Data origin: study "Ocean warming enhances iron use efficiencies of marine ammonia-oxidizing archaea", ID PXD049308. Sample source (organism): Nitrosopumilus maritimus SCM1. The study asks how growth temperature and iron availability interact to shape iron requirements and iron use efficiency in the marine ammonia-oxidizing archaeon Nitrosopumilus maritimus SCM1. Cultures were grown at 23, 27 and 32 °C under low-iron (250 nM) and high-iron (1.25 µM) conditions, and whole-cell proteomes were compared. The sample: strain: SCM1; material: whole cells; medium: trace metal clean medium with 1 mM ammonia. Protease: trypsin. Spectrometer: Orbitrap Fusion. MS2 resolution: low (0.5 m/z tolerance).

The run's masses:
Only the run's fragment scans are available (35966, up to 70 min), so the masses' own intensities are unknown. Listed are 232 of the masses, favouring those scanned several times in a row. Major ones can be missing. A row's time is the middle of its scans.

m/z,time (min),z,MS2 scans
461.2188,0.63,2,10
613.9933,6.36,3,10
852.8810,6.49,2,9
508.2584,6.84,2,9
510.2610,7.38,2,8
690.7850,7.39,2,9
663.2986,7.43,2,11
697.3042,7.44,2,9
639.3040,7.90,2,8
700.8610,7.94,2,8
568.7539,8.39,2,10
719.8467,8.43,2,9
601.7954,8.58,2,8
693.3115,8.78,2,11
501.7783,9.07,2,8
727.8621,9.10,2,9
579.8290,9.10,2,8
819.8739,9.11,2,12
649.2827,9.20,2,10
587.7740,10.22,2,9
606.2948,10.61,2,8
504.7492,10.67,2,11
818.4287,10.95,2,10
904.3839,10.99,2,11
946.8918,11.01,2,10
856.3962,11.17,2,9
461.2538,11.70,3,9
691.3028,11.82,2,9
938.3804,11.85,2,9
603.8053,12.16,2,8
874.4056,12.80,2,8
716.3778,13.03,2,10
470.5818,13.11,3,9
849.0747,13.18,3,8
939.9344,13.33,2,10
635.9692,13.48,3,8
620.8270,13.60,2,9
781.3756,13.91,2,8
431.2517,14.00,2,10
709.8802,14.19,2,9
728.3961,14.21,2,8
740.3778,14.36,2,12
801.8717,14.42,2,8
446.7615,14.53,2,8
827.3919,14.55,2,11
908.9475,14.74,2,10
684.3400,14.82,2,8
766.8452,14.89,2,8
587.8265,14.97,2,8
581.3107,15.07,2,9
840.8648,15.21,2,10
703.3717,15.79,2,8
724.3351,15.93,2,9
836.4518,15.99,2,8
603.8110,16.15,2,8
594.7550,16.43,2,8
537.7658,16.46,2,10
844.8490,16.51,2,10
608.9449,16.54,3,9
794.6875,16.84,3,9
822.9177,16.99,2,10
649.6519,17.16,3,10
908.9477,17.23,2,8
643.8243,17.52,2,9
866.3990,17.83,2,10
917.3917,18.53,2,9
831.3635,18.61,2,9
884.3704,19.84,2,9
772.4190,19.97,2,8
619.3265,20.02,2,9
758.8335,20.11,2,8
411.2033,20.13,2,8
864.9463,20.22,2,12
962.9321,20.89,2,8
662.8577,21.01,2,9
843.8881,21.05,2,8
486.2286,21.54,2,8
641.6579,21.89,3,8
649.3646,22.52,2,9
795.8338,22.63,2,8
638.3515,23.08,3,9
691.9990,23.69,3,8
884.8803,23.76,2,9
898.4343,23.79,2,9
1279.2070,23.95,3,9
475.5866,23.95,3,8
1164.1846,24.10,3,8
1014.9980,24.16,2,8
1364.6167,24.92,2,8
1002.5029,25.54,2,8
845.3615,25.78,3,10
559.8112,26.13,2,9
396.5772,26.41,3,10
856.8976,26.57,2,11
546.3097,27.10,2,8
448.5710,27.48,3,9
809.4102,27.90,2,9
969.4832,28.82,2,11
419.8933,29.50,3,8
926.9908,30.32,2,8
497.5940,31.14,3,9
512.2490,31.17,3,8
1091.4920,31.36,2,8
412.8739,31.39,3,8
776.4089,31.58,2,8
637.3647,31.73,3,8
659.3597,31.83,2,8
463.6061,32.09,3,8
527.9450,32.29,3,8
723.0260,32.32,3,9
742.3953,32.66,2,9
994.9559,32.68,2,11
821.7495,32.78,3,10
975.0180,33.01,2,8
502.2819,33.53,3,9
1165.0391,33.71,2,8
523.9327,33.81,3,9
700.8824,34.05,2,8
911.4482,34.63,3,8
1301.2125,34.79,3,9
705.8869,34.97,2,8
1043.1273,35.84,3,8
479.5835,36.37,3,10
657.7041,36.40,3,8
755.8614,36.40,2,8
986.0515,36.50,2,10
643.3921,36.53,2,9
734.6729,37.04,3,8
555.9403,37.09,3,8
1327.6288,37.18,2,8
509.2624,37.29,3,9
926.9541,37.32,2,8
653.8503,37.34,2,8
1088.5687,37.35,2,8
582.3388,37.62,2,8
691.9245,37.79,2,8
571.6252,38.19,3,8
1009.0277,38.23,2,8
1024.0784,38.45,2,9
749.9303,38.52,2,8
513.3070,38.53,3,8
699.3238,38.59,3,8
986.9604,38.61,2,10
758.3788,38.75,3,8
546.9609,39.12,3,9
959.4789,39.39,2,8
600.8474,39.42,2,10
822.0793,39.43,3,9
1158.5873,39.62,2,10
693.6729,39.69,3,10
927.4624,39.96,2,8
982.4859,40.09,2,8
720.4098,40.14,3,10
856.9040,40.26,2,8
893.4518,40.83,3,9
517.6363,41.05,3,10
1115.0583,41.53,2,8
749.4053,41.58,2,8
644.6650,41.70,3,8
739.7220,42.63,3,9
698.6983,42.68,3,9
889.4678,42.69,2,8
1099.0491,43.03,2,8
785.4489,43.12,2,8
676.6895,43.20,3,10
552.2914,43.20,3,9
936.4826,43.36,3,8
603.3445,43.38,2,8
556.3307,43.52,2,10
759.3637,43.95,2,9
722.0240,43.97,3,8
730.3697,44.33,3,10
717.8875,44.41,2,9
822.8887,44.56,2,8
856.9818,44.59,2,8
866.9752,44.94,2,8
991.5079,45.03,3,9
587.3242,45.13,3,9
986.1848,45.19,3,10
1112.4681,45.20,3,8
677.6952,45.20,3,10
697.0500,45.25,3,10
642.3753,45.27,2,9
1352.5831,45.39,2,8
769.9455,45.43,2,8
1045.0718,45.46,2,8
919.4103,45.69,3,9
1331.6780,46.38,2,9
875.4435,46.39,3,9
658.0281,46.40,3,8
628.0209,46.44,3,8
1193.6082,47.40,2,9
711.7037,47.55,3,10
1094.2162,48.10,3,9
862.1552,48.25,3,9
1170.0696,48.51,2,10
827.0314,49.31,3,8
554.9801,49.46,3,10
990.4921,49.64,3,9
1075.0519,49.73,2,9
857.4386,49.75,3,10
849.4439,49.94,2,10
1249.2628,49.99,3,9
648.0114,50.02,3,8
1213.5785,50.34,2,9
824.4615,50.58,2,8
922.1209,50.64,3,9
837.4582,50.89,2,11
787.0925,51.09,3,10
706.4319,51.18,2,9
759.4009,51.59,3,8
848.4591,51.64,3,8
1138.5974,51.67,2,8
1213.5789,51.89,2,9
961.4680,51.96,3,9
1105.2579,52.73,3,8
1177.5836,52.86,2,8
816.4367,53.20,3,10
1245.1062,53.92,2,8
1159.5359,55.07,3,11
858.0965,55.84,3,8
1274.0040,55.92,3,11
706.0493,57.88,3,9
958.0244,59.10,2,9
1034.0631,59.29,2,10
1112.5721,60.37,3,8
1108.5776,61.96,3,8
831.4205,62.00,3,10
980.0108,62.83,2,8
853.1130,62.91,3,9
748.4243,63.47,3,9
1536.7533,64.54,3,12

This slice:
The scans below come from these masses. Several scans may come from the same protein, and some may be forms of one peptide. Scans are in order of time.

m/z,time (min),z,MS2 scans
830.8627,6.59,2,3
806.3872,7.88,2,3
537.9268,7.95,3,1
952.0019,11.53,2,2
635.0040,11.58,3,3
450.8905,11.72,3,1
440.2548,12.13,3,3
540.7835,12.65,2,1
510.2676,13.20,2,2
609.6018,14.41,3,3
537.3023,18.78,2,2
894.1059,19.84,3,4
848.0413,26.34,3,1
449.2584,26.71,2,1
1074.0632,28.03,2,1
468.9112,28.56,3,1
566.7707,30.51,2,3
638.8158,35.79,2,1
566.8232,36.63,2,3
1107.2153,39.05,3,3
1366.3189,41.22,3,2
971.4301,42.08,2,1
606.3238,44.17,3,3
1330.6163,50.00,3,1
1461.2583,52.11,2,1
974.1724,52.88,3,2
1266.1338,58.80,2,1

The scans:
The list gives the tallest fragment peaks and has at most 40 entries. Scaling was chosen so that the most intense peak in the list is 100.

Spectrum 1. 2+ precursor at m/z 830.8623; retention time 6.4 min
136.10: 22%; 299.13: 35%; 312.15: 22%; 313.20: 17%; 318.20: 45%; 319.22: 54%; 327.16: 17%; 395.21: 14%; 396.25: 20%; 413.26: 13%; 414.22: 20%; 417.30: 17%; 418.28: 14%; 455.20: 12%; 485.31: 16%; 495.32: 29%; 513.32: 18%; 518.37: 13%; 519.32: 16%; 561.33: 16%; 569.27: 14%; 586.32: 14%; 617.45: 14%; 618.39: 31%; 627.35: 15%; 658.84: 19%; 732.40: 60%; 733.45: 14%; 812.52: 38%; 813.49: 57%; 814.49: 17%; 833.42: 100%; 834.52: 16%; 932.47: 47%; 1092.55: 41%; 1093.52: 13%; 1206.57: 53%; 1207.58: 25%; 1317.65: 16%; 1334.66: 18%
Best match: YYQNC[Carbamidomethyl]VTGNNQSGR (firm, 99%)
Protein: MscS Mechanosensitive ion channel (Nmar_1773, A9A3W9)
Explained peaks: 319.22 = y3, 561.33 = y5, 732.40 = y7, 833.42 = y8, 417.30 = y8^2, 932.47 = y9, 1092.55 = y10, 1206.57 = y11, 1334.66 = y12, 327.16 = b2, 455.20 = b3, 569.27 = b4, 1317.65 = y12-NH3, 658.84 = y12-H2O^2, 299.13 = a2, 733.45 = y7+i, 834.52 = y8+i, 1093.52 = y10+i, 1207.58 = y11+i

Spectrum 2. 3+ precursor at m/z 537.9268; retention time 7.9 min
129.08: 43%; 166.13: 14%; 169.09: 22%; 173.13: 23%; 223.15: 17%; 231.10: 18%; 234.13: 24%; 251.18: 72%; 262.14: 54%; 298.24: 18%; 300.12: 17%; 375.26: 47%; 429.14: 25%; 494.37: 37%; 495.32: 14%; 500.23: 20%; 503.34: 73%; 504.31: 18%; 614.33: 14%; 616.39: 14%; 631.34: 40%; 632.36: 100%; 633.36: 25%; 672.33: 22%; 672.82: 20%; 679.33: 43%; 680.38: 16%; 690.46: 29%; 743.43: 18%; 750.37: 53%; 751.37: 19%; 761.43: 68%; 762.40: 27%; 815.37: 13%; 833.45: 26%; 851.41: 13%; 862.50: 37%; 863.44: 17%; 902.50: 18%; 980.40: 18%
Best match: LHPSDEATEEQISR (firm, 99%)
Protein: DUF5679 domain-containing protein (Nmar_1591, A9A609)
Explained peaks: 262.14 = y2, 375.26 = y3, 503.34 = y4, 632.36 = y5, 761.43 = y6, 862.50 = y7, 500.23 = y13^3, 251.18 = b2, 679.33 = b6, 750.37 = b7, 851.41 = b8, 980.40 = b9, 614.33 = y5-H2O, 743.43 = y6-H2O, 672.33 = y12-H2O^2, 833.45 = b8-H2O, 223.15 = a2, 504.31 = y4+i, 633.36 = y5+i, 680.38 = b6+i, 751.37 = b7+i, 762.40 = y6+i, 863.44 = y7+i

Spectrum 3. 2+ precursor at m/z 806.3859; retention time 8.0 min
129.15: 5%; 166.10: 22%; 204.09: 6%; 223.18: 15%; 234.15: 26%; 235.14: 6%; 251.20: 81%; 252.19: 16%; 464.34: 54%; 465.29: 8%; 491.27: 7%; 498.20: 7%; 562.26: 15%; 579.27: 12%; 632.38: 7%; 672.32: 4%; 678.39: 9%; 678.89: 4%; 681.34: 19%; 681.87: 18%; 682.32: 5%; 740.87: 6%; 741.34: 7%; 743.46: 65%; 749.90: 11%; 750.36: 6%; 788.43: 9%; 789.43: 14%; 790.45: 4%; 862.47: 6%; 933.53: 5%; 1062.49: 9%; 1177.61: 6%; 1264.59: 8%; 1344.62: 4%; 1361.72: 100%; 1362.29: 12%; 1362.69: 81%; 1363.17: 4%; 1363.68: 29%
Same neutral mass as scan 2, in a different charge state and at about the same time. The peaks in common include scan 2's b2, b7, y5 and y7.
Best match: LHPSDEATEEQISR (firm, 99%)
Protein: DUF5679 domain-containing protein (Nmar_1591, A9A609)
Explained peaks: 632.38 = y5, 862.47 = y7, 933.53 = y8, 1062.49 = y9, 1177.61 = y10, 1264.59 = y11, 1361.72 = y12, 681.34 = y12^2, 749.90 = y13^2, 251.20 = b2, 750.36 = b7, 743.46 = y6-H2O, 1344.62 = y12-NH3, 672.32 = y12-H2O^2, 740.87 = y13-H2O^2, 234.15 = b2-NH3, 223.18 = a2

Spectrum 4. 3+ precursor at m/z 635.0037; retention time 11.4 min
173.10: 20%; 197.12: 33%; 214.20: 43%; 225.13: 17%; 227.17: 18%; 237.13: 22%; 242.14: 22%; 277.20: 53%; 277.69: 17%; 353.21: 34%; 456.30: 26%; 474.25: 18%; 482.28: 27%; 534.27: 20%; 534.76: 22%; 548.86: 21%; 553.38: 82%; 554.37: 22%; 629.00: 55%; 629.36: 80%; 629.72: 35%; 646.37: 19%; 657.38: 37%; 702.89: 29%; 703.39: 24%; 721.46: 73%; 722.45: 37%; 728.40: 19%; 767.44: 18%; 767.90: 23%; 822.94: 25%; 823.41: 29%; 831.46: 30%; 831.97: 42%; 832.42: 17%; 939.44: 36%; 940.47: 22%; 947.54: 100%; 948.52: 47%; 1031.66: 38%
Best match: QIQELESKPEPAPPSPR (firm, 99%)
Protein: DUF5679 domain-containing protein (Nmar_1591, A9A609)
Explained peaks: 456.30 = y4, 553.38 = y5, 277.20 = y5^2, 721.46 = y7, 947.54 = y9, 474.25 = y9^2, 646.37 = y12^2, 702.89 = y13^2, 767.44 = y14^2, 831.46 = y15^2, 242.14 = b2, 225.13 = b2-NH3, 482.28 = b4-NH3, 214.20 = a2, 629.36 = prec-H2O^3, 554.37 = y5+i, 722.45 = y7+i, 948.52 = y9+i

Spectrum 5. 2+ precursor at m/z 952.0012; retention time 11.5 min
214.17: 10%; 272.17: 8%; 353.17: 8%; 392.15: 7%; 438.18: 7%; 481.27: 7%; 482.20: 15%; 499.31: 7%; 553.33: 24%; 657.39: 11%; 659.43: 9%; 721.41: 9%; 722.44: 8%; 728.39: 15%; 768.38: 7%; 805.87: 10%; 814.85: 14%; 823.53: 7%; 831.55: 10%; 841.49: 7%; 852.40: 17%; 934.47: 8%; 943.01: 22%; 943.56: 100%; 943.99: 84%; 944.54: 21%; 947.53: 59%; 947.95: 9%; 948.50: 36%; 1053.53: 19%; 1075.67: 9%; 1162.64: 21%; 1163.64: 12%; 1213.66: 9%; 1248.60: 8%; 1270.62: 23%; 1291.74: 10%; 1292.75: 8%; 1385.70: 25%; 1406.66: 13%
The same neutral mass as scan 4, in a different charge state and at about the same time. Shared peaks include scan 4's y5, y7, y9 and y15^2.
Best match: QIQELESKPEPAPPSPR (firm, 99%)
Protein: DUF5679 domain-containing protein (Nmar_1591, A9A609)
Explained peaks: 272.17 = y2, 553.33 = y5, 721.41 = y7, 947.53 = y9, 1075.67 = y10, 1162.64 = y11, 1291.74 = y12, 831.55 = y15^2, 499.31 = b4, 1053.53 = b9, 438.18 = y4-H2O, 353.17 = b3-NH3, 481.27 = b4-H2O, 482.20 = b4-NH3, 214.17 = a2, 943.01 = prec-H2O^2, 1163.64 = y11+i, 1292.75 = y12+i

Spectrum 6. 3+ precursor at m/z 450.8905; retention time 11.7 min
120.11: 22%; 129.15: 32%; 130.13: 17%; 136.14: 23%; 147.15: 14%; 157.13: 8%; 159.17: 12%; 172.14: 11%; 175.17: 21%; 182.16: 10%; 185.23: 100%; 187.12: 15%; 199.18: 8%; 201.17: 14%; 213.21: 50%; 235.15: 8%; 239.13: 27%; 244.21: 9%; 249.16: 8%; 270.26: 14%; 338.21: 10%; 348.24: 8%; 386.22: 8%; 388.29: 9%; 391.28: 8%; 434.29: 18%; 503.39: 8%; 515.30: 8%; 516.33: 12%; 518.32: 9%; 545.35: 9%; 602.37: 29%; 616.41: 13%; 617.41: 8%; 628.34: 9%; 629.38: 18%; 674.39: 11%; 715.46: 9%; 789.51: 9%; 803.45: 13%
Best match: LC[Carbamidomethyl]QLC[Carbamidomethyl]AGKGTDK (tentative, 40%)
Protein: Serotransferrin (TF, Q29443, Bos taurus), a common contaminant, if the peptide is right
Explained peaks: 147.15 = y1, 182.16 = y3^2, 515.30 = b4, 803.45 = b7, 545.35 = b10^2, 129.15 = y1-H2O, 244.21 = y2-H2O

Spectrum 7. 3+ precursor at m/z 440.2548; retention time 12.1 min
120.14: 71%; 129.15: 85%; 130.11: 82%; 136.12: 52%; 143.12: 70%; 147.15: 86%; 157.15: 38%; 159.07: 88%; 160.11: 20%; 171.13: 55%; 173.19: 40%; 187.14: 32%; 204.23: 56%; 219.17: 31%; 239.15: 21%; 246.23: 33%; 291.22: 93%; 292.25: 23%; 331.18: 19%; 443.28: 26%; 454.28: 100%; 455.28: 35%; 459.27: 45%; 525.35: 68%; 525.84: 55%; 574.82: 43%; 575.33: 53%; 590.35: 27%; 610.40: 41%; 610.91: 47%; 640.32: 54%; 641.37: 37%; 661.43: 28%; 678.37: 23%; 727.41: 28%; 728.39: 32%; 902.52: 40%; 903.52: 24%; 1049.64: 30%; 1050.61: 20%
Best match: VAVFSNRPSTIK (firm, 99%)
Protein: ABC transporter related (Nmar_1284, A9A1K1)
Explained peaks: 147.15 = y1, 902.52 = y8, 1049.64 = y9, 525.35 = y9^2, 574.82 = y10^2, 610.40 = y11^2, 171.13 = b2, 129.15 = y1-H2O, 143.12 = a2, 590.35 = a6, 120.14 = imm(F), 903.52 = y8+i, 1050.61 = y9+i

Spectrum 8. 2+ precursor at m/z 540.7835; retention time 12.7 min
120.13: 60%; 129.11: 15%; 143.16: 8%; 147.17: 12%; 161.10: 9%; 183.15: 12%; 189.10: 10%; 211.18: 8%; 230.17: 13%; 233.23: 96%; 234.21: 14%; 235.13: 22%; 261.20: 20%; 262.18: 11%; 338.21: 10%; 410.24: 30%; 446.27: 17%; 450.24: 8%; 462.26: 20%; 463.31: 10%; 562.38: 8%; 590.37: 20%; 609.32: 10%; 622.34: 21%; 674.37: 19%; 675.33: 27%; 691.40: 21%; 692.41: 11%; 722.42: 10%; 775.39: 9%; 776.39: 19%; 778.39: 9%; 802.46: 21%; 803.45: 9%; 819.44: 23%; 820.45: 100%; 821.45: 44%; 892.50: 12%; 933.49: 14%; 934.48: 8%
Best match: FIETQSLDK (firm, 99%)
Protein: Sulfatase-modifying factor enzyme domain-containing protein (Nmar_0657, A9A3C4)
Explained peaks: 147.17 = y1, 262.18 = y2, 462.26 = y4, 590.37 = y5, 691.40 = y6, 820.45 = y7, 933.49 = y8, 261.20 = b2, 819.44 = b7, 934.48 = b8, 129.11 = y1-H2O, 674.37 = y6-NH3, 233.23 = a2, 802.46 = b7-NH3 or y7-H2O, 692.41 = y6+i, 821.45 = y7+i

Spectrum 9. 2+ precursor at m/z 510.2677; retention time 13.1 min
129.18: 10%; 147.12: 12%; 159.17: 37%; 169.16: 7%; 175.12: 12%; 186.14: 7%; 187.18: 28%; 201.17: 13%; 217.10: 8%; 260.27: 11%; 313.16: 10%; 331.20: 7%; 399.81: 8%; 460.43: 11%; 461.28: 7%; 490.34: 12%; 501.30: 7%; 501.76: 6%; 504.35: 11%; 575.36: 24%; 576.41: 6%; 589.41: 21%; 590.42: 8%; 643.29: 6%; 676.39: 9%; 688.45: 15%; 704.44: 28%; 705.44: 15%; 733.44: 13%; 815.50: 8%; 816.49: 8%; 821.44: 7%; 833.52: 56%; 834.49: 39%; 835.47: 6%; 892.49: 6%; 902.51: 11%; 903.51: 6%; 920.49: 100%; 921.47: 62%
Best match: VSEDESLLK (firm, 99%)
Protein: ABC transporter related (Nmar_1284, A9A1K1)
Explained peaks: 147.12 = y1, 260.27 = y2, 460.43 = y4, 589.41 = y5, 704.44 = y6, 833.52 = y7, 920.49 = y8, 187.18 = b2, 129.18 = y1-H2O, 815.50 = y7-H2O, 816.49 = y7-NH3, 902.51 = y8-H2O, 169.16 = b2-H2O, 159.17 = a2, 501.30 = prec-H2O^2, 590.42 = y5+i, 705.44 = y6+i, 834.49 = y7+i, 921.47 = y8+i

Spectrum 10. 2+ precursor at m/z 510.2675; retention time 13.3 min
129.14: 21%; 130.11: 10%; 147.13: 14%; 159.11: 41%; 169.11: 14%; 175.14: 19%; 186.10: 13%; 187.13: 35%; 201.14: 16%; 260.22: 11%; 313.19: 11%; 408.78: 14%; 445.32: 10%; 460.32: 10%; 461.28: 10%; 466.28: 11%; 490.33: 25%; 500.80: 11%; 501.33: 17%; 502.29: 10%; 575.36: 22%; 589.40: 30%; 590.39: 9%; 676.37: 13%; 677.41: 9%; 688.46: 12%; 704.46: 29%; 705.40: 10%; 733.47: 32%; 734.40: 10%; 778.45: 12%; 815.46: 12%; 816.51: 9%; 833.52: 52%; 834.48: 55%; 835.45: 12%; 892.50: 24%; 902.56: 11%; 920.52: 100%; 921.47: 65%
The same precursor as scan 9 and at about the same time. Recurring here: that scan's b2, y1, y2, y4, y5, y6, y7 and y8.
Best match: VSEDESLLK (firm, 99%)
Protein: ABC transporter related (Nmar_1284, A9A1K1)
Explained peaks: 147.13 = y1, 260.22 = y2, 460.32 = y4, 589.40 = y5, 704.46 = y6, 833.52 = y7, 920.52 = y8, 187.13 = b2, 129.14 = y1-H2O, 815.46 = y7-H2O, 169.11 = b2-H2O, 159.11 = a2, 501.33 = prec-H2O^2, 590.39 = y5+i, 705.40 = y6+i, 921.47 = y8+i

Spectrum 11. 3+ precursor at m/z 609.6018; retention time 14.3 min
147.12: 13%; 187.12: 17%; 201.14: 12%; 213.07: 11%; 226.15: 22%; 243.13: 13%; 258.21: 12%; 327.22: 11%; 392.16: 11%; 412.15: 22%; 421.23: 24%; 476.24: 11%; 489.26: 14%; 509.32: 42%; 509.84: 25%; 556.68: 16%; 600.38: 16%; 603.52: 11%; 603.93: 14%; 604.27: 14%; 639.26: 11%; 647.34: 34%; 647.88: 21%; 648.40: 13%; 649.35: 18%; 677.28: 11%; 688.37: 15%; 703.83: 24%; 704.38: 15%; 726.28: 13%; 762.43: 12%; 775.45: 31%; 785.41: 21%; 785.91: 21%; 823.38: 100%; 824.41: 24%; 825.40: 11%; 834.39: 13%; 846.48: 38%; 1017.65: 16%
Best match: C[Carbamidomethyl]PYLDINKPSC[Carbamidomethyl]GC[Carbamidomethyl]DK (firm, 99%)
Protein: MscS Mechanosensitive ion channel (Nmar_1773, A9A3W9)
Explained peaks: 147.12 = y1, 639.26 = y5, 726.28 = y6, 823.38 = y7, 412.15 = y7^2, 476.24 = y8^2, 647.34 = y11^2, 785.41 = y13^2, 556.68 = y14^3, 258.21 = b2, 421.23 = b3, 649.35 = b5, 762.43 = b6, 603.93 = prec-H2O^3, 824.41 = y7+i

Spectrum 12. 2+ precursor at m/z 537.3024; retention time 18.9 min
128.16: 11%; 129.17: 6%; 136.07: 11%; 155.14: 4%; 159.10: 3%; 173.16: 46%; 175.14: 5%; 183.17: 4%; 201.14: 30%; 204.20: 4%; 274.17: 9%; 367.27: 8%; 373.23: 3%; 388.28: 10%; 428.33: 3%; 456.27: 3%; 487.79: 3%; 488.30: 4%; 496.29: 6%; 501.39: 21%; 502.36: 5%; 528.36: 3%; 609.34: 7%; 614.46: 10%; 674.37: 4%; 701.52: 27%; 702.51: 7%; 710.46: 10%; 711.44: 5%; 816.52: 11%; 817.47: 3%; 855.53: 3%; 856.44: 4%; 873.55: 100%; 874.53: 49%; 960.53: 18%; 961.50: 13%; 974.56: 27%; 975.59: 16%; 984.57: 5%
Best match: VTGDSLINVR (firm, 99%)
Protein: Uncharacterized protein (Nmar_1712, A9A2T1)
Explained peaks: 175.14 = y1, 274.17 = y2, 388.28 = y3, 501.39 = y4, 614.46 = y5, 701.52 = y6, 816.52 = y7, 873.55 = y8, 974.56 = y9, 487.79 = y9^2, 201.14 = b2, 373.23 = b4, 855.53 = y8-H2O, 856.44 = y8-NH3, 428.33 = y8-H2O^2, 183.17 = b2-H2O, 173.16 = a2, 528.36 = prec-H2O^2, 502.36 = y4+i, 702.51 = y6+i, 817.47 = y7+i, 874.53 = y8+i, 975.59 = y9+i

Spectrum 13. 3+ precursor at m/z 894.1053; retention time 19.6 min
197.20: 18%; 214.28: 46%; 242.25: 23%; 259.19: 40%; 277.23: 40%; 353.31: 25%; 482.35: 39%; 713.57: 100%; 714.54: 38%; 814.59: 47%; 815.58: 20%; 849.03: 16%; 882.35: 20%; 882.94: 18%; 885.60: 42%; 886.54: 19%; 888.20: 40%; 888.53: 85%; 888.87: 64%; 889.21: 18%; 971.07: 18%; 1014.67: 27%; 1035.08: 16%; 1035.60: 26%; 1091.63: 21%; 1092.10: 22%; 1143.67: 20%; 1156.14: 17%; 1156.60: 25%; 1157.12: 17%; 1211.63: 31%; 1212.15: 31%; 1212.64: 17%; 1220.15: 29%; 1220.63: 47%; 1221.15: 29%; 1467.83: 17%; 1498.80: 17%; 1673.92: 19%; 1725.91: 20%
Best match: QIQELESKPEPEEEEATPEQLAR (good, 90%)
Protein: DUF5679 domain-containing protein (Nmar_1591, A9A609)
Explained peaks: 713.57 = y6, 814.59 = y7, 885.60 = y8, 1014.67 = y9, 1143.67 = y10, 1498.80 = y13, 1035.08 = y18^2, 1091.63 = y19^2, 1156.14 = y20^2, 1220.15 = y21^2, 242.25 = b2, 353.31 = b3-NH3, 482.35 = b4-NH3, 214.28 = a2, 888.53 = prec-H2O^3, 714.54 = y6+i, 815.58 = y7+i, 886.54 = y8+i

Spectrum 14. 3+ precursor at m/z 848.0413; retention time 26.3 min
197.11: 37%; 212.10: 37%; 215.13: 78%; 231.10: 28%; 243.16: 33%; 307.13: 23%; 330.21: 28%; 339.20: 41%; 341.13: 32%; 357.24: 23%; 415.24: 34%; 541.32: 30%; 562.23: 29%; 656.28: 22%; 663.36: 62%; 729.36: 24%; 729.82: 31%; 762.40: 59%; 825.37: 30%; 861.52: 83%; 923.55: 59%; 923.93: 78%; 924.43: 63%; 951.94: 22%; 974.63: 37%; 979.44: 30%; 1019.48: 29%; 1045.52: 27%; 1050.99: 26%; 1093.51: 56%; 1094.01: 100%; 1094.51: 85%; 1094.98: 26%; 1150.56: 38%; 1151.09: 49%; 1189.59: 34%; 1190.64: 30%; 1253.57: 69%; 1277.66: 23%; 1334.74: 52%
Best match: EINPNEPVC[Carbamidomethyl]HVSFYEADAYC[Carbamidomethyl]K (firm, 99%)
Protein: Sulfatase-modifying factor enzyme domain-containing protein (Nmar_0657, A9A3C4)
Explained peaks: 307.13 = y2, 541.32 = y4, 656.28 = y5, 1019.48 = y8, 1253.57 = y10, 825.37 = y13^2, 923.55 = y15^2, 1093.51 = y18^2, 729.36 = y18^3, 1150.56 = y19^2, 243.16 = b2, 357.24 = b3, 762.40 = b13^2, 339.20 = b3-H2O, 1189.59 = b20-H2O^2, 215.13 = a2

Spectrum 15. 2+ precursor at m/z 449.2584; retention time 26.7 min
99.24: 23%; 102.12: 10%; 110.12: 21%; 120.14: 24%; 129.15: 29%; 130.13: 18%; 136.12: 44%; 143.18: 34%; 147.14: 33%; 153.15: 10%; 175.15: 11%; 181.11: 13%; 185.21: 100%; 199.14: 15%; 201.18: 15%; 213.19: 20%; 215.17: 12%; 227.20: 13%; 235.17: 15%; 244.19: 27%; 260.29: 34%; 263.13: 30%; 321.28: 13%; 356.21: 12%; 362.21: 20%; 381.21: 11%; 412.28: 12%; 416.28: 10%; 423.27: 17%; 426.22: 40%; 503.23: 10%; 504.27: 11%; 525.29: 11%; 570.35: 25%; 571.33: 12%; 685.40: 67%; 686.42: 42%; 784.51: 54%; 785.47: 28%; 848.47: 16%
Best match: IVDFYIK (firm, 99%)
Protein: Uncharacterized protein (Nmar_1712, A9A2T1)
Explained peaks: 147.14 = y1, 260.29 = y2, 423.27 = y3, 570.35 = y4, 685.40 = y5, 784.51 = y6, 213.19 = b2, 129.15 = y1-H2O, 185.21 = a2, 120.14 = imm(F), 136.12 = imm(Y), 571.33 = y4+i, 785.47 = y6+i

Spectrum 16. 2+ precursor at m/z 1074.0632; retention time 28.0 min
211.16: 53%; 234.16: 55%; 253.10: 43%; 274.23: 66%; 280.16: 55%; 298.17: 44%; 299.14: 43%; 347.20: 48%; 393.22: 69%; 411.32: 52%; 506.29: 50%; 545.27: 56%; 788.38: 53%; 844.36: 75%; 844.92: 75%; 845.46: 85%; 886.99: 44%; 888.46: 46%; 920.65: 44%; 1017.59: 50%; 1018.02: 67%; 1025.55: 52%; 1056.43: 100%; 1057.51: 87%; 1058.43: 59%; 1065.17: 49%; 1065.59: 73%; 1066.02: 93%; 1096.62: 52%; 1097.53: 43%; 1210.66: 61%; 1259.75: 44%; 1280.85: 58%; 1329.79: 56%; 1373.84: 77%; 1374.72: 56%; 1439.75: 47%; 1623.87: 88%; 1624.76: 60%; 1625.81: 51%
Best match: IPLSISYYNAHGDQQIISK (firm, 98%)
Protein: Uncharacterized protein (Nmar_1712, A9A2T1)
Explained peaks: 234.16 = y2, 347.20 = y3, 888.46 = y8, 1025.55 = y9, 1096.62 = y10, 1210.66 = y11, 1373.84 = y12, 1623.87 = y14, 1017.59 = y18^2, 211.16 = b2, 411.32 = b4, 1259.75 = b11, 393.22 = b4-H2O, 506.29 = b5-H2O, 1065.17 = prec-H2O^2, 1097.53 = y10+i, 1374.72 = y12+i, 1624.76 = y14+i

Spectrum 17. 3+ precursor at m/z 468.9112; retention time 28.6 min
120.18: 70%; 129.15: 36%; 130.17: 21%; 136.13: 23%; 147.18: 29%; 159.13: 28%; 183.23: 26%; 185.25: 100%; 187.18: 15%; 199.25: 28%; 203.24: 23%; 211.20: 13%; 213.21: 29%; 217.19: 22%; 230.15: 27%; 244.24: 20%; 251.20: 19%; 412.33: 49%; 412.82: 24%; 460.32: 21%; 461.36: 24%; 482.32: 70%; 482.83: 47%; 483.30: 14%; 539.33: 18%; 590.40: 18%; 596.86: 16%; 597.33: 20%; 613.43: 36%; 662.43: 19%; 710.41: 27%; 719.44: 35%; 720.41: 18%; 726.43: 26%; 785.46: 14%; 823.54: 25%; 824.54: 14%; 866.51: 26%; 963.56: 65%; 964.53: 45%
Best match: LVDNPFEEWKK (firm, 99%)
Protein: MscS Mechanosensitive ion channel (Nmar_1773, A9A3W9)
Explained peaks: 147.18 = y1, 461.36 = y3, 590.40 = y4, 719.44 = y5, 866.51 = y6, 963.56 = y7, 482.32 = y7^2, 596.86 = y9^2, 213.21 = b2, 129.15 = y1-H2O, 185.25 = a2, 539.33 = b5 or y8^2, 120.18 = imm(F), 159.13 = imm(W), 720.41 = y5+i, 964.53 = y7+i

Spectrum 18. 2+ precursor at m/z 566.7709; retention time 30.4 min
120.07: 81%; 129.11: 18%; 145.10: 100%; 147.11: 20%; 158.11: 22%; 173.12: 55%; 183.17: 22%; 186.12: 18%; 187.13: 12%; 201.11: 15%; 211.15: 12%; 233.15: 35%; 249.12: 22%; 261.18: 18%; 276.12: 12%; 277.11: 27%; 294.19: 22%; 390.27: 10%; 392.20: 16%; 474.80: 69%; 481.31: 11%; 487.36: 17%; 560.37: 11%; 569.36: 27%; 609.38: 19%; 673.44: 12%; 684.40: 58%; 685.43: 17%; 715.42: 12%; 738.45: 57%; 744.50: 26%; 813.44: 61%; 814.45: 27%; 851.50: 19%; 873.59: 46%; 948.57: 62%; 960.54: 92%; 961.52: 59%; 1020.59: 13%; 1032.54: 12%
Best match: TAFEDFQFK (firm, 99%)
Protein: Uncharacterized protein (Nmar_1712, A9A2T1)
Explained peaks: 147.11 = y1, 294.19 = y2, 569.36 = y4, 684.40 = y5, 813.44 = y6, 960.54 = y7, 173.12 = b2, 129.11 = y1-H2O, 277.11 = y2-NH3, 145.10 = a2, 120.07 = imm(F), 685.43 = y5+i, 814.45 = y6+i, 961.52 = y7+i

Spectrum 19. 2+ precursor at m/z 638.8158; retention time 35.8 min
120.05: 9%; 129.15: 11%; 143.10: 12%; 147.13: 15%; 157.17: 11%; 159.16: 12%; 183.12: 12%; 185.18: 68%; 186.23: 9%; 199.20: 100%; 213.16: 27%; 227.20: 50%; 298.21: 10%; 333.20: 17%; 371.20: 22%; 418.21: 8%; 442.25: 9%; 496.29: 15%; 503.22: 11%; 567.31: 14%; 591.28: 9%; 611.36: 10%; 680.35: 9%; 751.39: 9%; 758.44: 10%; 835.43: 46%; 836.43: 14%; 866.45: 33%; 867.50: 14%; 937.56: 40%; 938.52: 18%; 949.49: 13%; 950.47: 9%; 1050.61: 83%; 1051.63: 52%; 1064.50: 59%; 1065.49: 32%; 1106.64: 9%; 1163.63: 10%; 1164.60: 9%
Relative to scan 17, the neutral mass is about 128.09 Da lighter. Shared peaks include that scan's b2 and y1. Moved by the same mass, divided by the ion's charge: scan 17's y3 to 333.20 (y2 here), y5 to 591.28 (y4 here), y7 to 835.43 (y6 here), y7^2 to 418.21 (y6^2 here).
Best match: LVDNPFEEWK (firm, 99%)
Protein: MscS Mechanosensitive ion channel (Nmar_1773, A9A3W9)
Explained peaks: 147.13 = y1, 333.20 = y2, 591.28 = y4, 835.43 = y6, 418.21 = y6^2, 949.49 = y7, 1064.50 = y8, 1163.63 = y9, 213.16 = b2, 442.25 = b4, 129.15 = y1-H2O, 185.18 = a2, 120.05 = imm(F), 159.16 = imm(W), 836.43 = y6+i, 950.47 = y7+i, 1065.49 = y8+i

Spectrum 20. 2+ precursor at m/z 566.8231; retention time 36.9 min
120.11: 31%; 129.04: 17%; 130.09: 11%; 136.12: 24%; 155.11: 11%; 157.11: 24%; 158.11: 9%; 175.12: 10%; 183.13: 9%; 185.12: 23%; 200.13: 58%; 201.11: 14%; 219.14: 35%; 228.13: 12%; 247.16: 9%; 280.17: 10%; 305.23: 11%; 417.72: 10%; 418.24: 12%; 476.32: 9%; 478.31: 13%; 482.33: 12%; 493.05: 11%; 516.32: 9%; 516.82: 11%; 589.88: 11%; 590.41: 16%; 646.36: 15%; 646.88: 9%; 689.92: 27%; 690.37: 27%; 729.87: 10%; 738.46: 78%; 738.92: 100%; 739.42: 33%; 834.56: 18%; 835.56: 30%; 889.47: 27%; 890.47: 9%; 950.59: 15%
Best match: ALDPFLTSLR (good, 90%)
Protein: Uncharacterized protein (Nmar_1712, A9A2T1)
Explained peaks: 175.12 = y1, 476.32 = y4, 185.12 = b2, 157.11 = a2 or y1-H2O, 120.11 = imm(F)

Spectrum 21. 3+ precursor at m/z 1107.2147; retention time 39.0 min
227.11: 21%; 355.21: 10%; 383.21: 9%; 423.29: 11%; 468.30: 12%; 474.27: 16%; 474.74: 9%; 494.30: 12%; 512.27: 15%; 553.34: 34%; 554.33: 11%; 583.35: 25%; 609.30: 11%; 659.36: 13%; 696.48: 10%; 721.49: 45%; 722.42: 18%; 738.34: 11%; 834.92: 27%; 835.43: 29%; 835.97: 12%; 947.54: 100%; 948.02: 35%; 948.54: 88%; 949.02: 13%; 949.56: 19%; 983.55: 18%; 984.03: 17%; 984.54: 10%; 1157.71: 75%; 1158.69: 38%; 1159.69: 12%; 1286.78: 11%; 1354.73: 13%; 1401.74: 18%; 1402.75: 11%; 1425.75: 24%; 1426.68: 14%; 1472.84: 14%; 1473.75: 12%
Best match: ESAEELPQELDLAPEPVADEPIPEPAPPSPR (good, 90%)
Protein: DUF5679 domain-containing protein (Nmar_1591, A9A609)
Explained peaks: 553.34 = y5, 721.49 = y7, 947.54 = y9, 474.27 = y9^2, 1157.71 = y11, 1286.78 = y12, 1401.74 = y13, 1472.84 = y14, 835.43 = y16^2, 948.02 = y18^2, 983.55 = y19^2, 659.36 = b6, 1354.73 = b12, 1425.75 = b13, 738.34 = b7-H2O, 554.33 = y5+i, 722.42 = y7+i, 1158.69 = y11+i, 1402.75 = y13+i, 1426.68 = b13+i, 1473.75 = y14+i

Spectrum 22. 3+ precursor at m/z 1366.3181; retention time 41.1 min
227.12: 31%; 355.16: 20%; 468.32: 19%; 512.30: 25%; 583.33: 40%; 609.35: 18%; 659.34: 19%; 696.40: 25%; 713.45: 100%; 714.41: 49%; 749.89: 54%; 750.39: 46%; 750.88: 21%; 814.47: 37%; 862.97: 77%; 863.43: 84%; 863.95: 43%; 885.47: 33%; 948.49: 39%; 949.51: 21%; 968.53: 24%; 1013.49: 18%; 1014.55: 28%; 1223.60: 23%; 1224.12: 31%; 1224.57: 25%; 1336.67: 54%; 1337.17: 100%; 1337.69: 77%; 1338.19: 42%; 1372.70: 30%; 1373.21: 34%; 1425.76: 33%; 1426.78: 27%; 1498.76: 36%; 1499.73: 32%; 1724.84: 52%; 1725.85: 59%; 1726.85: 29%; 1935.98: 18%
Best match: ESAEELPQELDLAPEPVADEPIPEPEEEEATPEQLAR (good, 90%)
Protein: DUF5679 domain-containing protein (Nmar_1591, A9A609)
Explained peaks: 713.45 = y6, 814.47 = y7, 885.47 = y8, 1014.55 = y9, 1498.76 = y13, 749.89 = y13^2, 1724.84 = y15, 862.97 = y15^2, 1336.67 = y24^2, 659.34 = b6, 1013.49 = b9, 1425.76 = b13, 696.40 = y6-NH3, 1224.57 = b11-NH3, 1337.69 = b12-NH3, 1223.60 = y22^2 or b11-H2O, 714.41 = y6+i, 1426.78 = b13+i, 1499.73 = y13+i, 1725.85 = y15+i

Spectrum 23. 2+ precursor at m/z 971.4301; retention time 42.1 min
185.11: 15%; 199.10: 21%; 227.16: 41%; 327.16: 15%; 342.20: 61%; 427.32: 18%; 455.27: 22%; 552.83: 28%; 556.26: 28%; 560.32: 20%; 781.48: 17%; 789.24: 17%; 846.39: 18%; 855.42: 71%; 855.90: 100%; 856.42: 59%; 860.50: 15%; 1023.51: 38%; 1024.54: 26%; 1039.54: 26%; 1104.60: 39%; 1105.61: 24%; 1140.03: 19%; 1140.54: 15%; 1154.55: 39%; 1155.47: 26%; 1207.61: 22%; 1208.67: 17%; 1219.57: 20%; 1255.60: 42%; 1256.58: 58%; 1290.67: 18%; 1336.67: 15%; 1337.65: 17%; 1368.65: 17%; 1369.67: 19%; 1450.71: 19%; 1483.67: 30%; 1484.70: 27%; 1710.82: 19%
Best match: MTPEDLTDEEFNEMLK (good, 90%)
Protein: MscS Mechanosensitive ion channel (Nmar_1773, A9A3W9)
Explained peaks: 781.48 = y6, 1039.54 = y8, 1154.55 = y9, 1255.60 = y10, 1368.65 = y11, 1483.67 = y12, 855.42 = y14^2, 846.39 = y14-H2O^2, 556.26 = b5-H2O, 1290.67 = b11-H2O, 1155.47 = y9+i, 1484.70 = y12+i

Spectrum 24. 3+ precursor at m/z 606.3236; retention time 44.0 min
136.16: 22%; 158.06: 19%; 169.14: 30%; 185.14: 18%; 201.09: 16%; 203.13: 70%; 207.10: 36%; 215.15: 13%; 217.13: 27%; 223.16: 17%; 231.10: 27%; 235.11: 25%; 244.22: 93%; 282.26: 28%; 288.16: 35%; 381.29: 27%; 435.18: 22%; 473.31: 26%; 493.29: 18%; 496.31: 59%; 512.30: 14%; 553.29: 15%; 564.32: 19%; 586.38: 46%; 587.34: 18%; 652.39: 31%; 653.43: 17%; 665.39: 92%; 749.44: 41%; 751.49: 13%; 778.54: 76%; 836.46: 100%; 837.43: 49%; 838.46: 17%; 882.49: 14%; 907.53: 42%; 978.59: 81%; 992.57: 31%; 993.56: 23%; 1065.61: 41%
Best match: MVPAIVDVGVSYLNDPK (firm, 99%)
Protein: MscS Mechanosensitive ion channel (Nmar_1773, A9A3W9)
Explained peaks: 244.22 = y2, 473.31 = y4, 586.38 = y5, 749.44 = y6, 836.46 = y7, 992.57 = y9, 231.10 = b2, 512.30 = b5, 882.49 = b9, 381.29 = b4-H2O, 778.54 = b15-H2O^2, 203.13 = a2, 136.16 = imm(Y), 587.34 = y5+i, 837.43 = y7+i, 993.56 = y9+i

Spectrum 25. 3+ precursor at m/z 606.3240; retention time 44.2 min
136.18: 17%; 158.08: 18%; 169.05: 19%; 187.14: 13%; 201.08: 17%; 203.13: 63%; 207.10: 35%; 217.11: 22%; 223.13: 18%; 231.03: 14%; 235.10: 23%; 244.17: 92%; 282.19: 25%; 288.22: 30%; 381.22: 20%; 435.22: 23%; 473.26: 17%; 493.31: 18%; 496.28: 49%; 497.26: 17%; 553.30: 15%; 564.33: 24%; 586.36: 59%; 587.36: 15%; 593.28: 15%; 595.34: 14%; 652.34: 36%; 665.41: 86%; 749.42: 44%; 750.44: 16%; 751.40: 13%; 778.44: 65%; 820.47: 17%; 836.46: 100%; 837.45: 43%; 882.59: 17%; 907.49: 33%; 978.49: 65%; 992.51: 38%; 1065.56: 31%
The same precursor as scan 24 and at about the same time. The peaks in common include scan 24's b2, b9, y2, y4, y5, y6, y7 and y9.
Best match: MVPAIVDVGVSYLNDPK (firm, 99%)
Protein: MscS Mechanosensitive ion channel (Nmar_1773, A9A3W9)
Explained peaks: 244.17 = y2, 473.26 = y4, 586.36 = y5, 749.42 = y6, 836.46 = y7, 992.51 = y9, 231.03 = b2, 882.59 = b9, 381.22 = b4-H2O, 593.28 = b6-H2O, 778.44 = b15-H2O^2, 203.13 = a2, 136.18 = imm(Y), 587.36 = y5+i, 750.44 = y6+i, 837.45 = y7+i

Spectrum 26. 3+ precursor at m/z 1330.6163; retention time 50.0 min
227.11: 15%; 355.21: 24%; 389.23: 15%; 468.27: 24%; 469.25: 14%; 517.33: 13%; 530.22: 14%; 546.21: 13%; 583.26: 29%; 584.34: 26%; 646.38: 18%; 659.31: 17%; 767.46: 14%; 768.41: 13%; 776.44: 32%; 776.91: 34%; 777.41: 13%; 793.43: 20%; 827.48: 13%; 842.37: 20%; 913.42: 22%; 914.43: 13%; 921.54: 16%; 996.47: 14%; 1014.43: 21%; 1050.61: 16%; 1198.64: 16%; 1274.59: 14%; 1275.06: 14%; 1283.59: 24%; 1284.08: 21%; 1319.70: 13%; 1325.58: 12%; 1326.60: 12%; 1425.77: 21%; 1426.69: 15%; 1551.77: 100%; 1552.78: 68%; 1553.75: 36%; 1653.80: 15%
Best match: ESAEELPQELDLAPELEDEEATPEQFEQFEQLEK (good, 90%)
Protein: DUF5679 domain-containing protein (Nmar_1591, A9A609)
Explained peaks: 389.23 = y3, 517.33 = y4, 646.38 = y5, 793.43 = y6, 921.54 = y7, 1050.61 = y8, 1325.58 = y10, 1551.77 = y12, 546.21 = b5, 659.31 = b6, 1425.77 = b13, 776.44 = y12^2 or y6-NH3, 1326.60 = y10+i, 1426.69 = b13+i, 1552.78 = y12+i

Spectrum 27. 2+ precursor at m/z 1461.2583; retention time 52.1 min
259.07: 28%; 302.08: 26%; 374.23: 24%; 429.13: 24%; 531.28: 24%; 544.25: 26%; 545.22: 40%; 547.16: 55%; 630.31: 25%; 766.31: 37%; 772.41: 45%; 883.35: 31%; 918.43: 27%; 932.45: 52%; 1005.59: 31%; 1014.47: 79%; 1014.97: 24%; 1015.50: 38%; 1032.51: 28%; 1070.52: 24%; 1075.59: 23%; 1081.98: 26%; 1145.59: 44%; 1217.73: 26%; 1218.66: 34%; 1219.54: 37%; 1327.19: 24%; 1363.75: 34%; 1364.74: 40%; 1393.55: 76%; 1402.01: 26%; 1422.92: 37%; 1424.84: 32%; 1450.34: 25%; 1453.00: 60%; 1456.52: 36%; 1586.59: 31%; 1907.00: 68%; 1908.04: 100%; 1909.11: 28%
Best match: IEVEAGDSNVPFTVVFANVGTQDITGIK via the M+1 peak (tentative, 60%)
Protein: Uncharacterized protein (Nmar_1712, A9A2T1), if the peptide is right
Explained peaks: 531.28 = y5, 932.45 = y9, 1145.59 = y11, 1363.75 = y13, 1907.00 = y18, 1014.47 = b10, 1908.04 = y18+i

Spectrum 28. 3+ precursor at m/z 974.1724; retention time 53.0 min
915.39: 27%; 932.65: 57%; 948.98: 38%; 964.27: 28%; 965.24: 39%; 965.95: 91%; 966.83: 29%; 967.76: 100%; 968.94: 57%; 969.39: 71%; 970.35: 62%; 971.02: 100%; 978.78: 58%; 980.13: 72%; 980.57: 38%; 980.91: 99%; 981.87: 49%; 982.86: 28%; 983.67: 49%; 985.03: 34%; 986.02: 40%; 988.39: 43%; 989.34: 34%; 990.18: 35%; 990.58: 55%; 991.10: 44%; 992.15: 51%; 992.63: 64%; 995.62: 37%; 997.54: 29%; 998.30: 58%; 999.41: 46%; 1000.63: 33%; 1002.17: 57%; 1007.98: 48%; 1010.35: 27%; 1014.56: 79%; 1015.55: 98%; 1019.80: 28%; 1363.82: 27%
Best match: IEVEAGDSNVPFTVVFANVGTQDITGIK (tentative, 60%)
Protein: Uncharacterized protein (Nmar_1712, A9A2T1), if the peptide is right
Explained peaks: 932.65 = y9, 1363.82 = y13, 915.39 = b9, 997.54 = b10-NH3

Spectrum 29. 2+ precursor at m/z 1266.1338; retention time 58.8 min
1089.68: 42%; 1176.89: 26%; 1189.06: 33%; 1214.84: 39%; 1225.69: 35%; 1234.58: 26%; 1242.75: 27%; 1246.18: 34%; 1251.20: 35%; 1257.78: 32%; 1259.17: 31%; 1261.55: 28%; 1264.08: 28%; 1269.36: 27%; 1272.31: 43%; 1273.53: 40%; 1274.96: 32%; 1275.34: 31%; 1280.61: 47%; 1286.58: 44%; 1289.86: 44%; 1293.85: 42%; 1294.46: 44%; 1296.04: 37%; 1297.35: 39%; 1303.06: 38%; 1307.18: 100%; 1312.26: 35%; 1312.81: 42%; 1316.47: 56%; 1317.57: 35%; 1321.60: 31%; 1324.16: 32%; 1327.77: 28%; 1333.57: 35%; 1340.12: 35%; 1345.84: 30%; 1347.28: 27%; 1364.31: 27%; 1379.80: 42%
Best match: ALVMDPDVLLMDEPFAALDAQTR (tentative, 60%)
Protein: ABC transporter related (Nmar_1284, A9A1K1), if the peptide is right
Explained peaks: 1089.68 = y10, 1333.57 = y12

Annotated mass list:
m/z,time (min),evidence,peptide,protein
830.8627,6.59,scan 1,YYQNC[Carbamidomethyl]VTGNNQSGR,MscS Mechanosensitive ion channel (A9A3W9)
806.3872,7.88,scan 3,LHPSDEATEEQISR,DUF5679 domain-containing protein (A9A609)
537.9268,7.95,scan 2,LHPSDEATEEQISR,DUF5679 domain-containing protein (A9A609)
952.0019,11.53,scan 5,QIQELESKPEPAPPSPR,DUF5679 domain-containing protein (A9A609)
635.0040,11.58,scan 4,QIQELESKPEPAPPSPR,DUF5679 domain-containing protein (A9A609)
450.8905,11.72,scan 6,LC[Carbamidomethyl]QLC[Carbamidomethyl]AGKGTDK (only a guess),"TF of Bos taurus, a contaminant, if the peptide is right"
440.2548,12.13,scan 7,VAVFSNRPSTIK,ABC transporter related (A9A1K1)
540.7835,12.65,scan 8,FIETQSLDK,Sulfatase-modifying factor enzyme domain-containing protein (A9A3C4)
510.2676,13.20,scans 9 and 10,VSEDESLLK,ABC transporter related (A9A1K1)
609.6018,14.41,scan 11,C[Carbamidomethyl]PYLDINKPSC[Carbamidomethyl]GC[Carbamidomethyl]DK,MscS Mechanosensitive ion channel (A9A3W9)
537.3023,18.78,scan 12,VTGDSLINVR,Uncharacterized protein (A9A2T1)
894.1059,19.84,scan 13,QIQELESKPEPEEEEATPEQLAR,DUF5679 domain-containing protein (A9A609)
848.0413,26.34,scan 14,EINPNEPVC[Carbamidomethyl]HVSFYEADAYC[Carbamidomethyl]K,Sulfatase-modifying factor enzyme domain-containing protein (A9A3C4)
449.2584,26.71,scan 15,IVDFYIK,Uncharacterized protein (A9A2T1)
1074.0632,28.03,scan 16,IPLSISYYNAHGDQQIISK,Uncharacterized protein (A9A2T1)
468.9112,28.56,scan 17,LVDNPFEEWKK,MscS Mechanosensitive ion channel (A9A3W9)
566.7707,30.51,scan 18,TAFEDFQFK,Uncharacterized protein (A9A2T1)
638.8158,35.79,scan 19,LVDNPFEEWK,MscS Mechanosensitive ion channel (A9A3W9)
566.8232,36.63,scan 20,ALDPFLTSLR,Uncharacterized protein (A9A2T1)
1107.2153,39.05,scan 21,ESAEELPQELDLAPEPVADEPIPEPAPPSPR,DUF5679 domain-containing protein (A9A609)
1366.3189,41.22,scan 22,ESAEELPQELDLAPEPVADEPIPEPEEEEATPEQLAR,DUF5679 domain-containing protein (A9A609)
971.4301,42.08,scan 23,MTPEDLTDEEFNEMLK,MscS Mechanosensitive ion channel (A9A3W9)
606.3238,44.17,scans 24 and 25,MVPAIVDVGVSYLNDPK,MscS Mechanosensitive ion channel (A9A3W9)
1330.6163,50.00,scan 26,ESAEELPQELDLAPELEDEEATPEQFEQFEQLEK,DUF5679 domain-containing protein (A9A609)
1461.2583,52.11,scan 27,IEVEAGDSNVPFTVVFANVGTQDITGIK via the M+1 peak (uncertain),"Uncharacterized protein (A9A2T1), if the peptide is right"
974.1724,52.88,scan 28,IEVEAGDSNVPFTVVFANVGTQDITGIK (uncertain),"Uncharacterized protein (A9A2T1), if the peptide is right"
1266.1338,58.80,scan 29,ALVMDPDVLLMDEPFAALDAQTR (uncertain),"ABC transporter related (A9A1K1), if the peptide is right"

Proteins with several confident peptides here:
- Scans 1, 11, 17, 19, 23, 24 and 25: 6 peptides of MscS Mechanosensitive ion channel (Nmar_1773, A9A3W9). These scans cover residues 144-159, 184-194, 203-216, 383-399 and 430-444 of its 547 residues.
- Scans 2, 3, 4, 5, 13, 21, 22 and 26: 6 peptides of DUF5679 domain-containing protein (Nmar_1591, A9A609). These scans cover residues 134-164, 170-206, 213-229, 278-300, 358-391 and 470-483 of its 581 residues.
- Scans 7, 9 and 10: 2 peptides of ABC transporter related (Nmar_1284, A9A1K1). These scans cover residues 205-216 and 228-236 of its 254 residues. Scan 29 may belong here too.
- Scans 8 and 14: 2 peptides of Sulfatase-modifying factor enzyme domain-containing protein (Nmar_0657, A9A3C4). These scans cover residues 121-129 and 275-295 of its 436 residues.
- Scans 12, 15, 16, 18 and 20: 5 peptides of Uncharacterized protein (Nmar_1712, A9A2T1). These scans cover residues 152-180 and 260-285 of its 430 residues. Scans 27 and 28 may belong here too.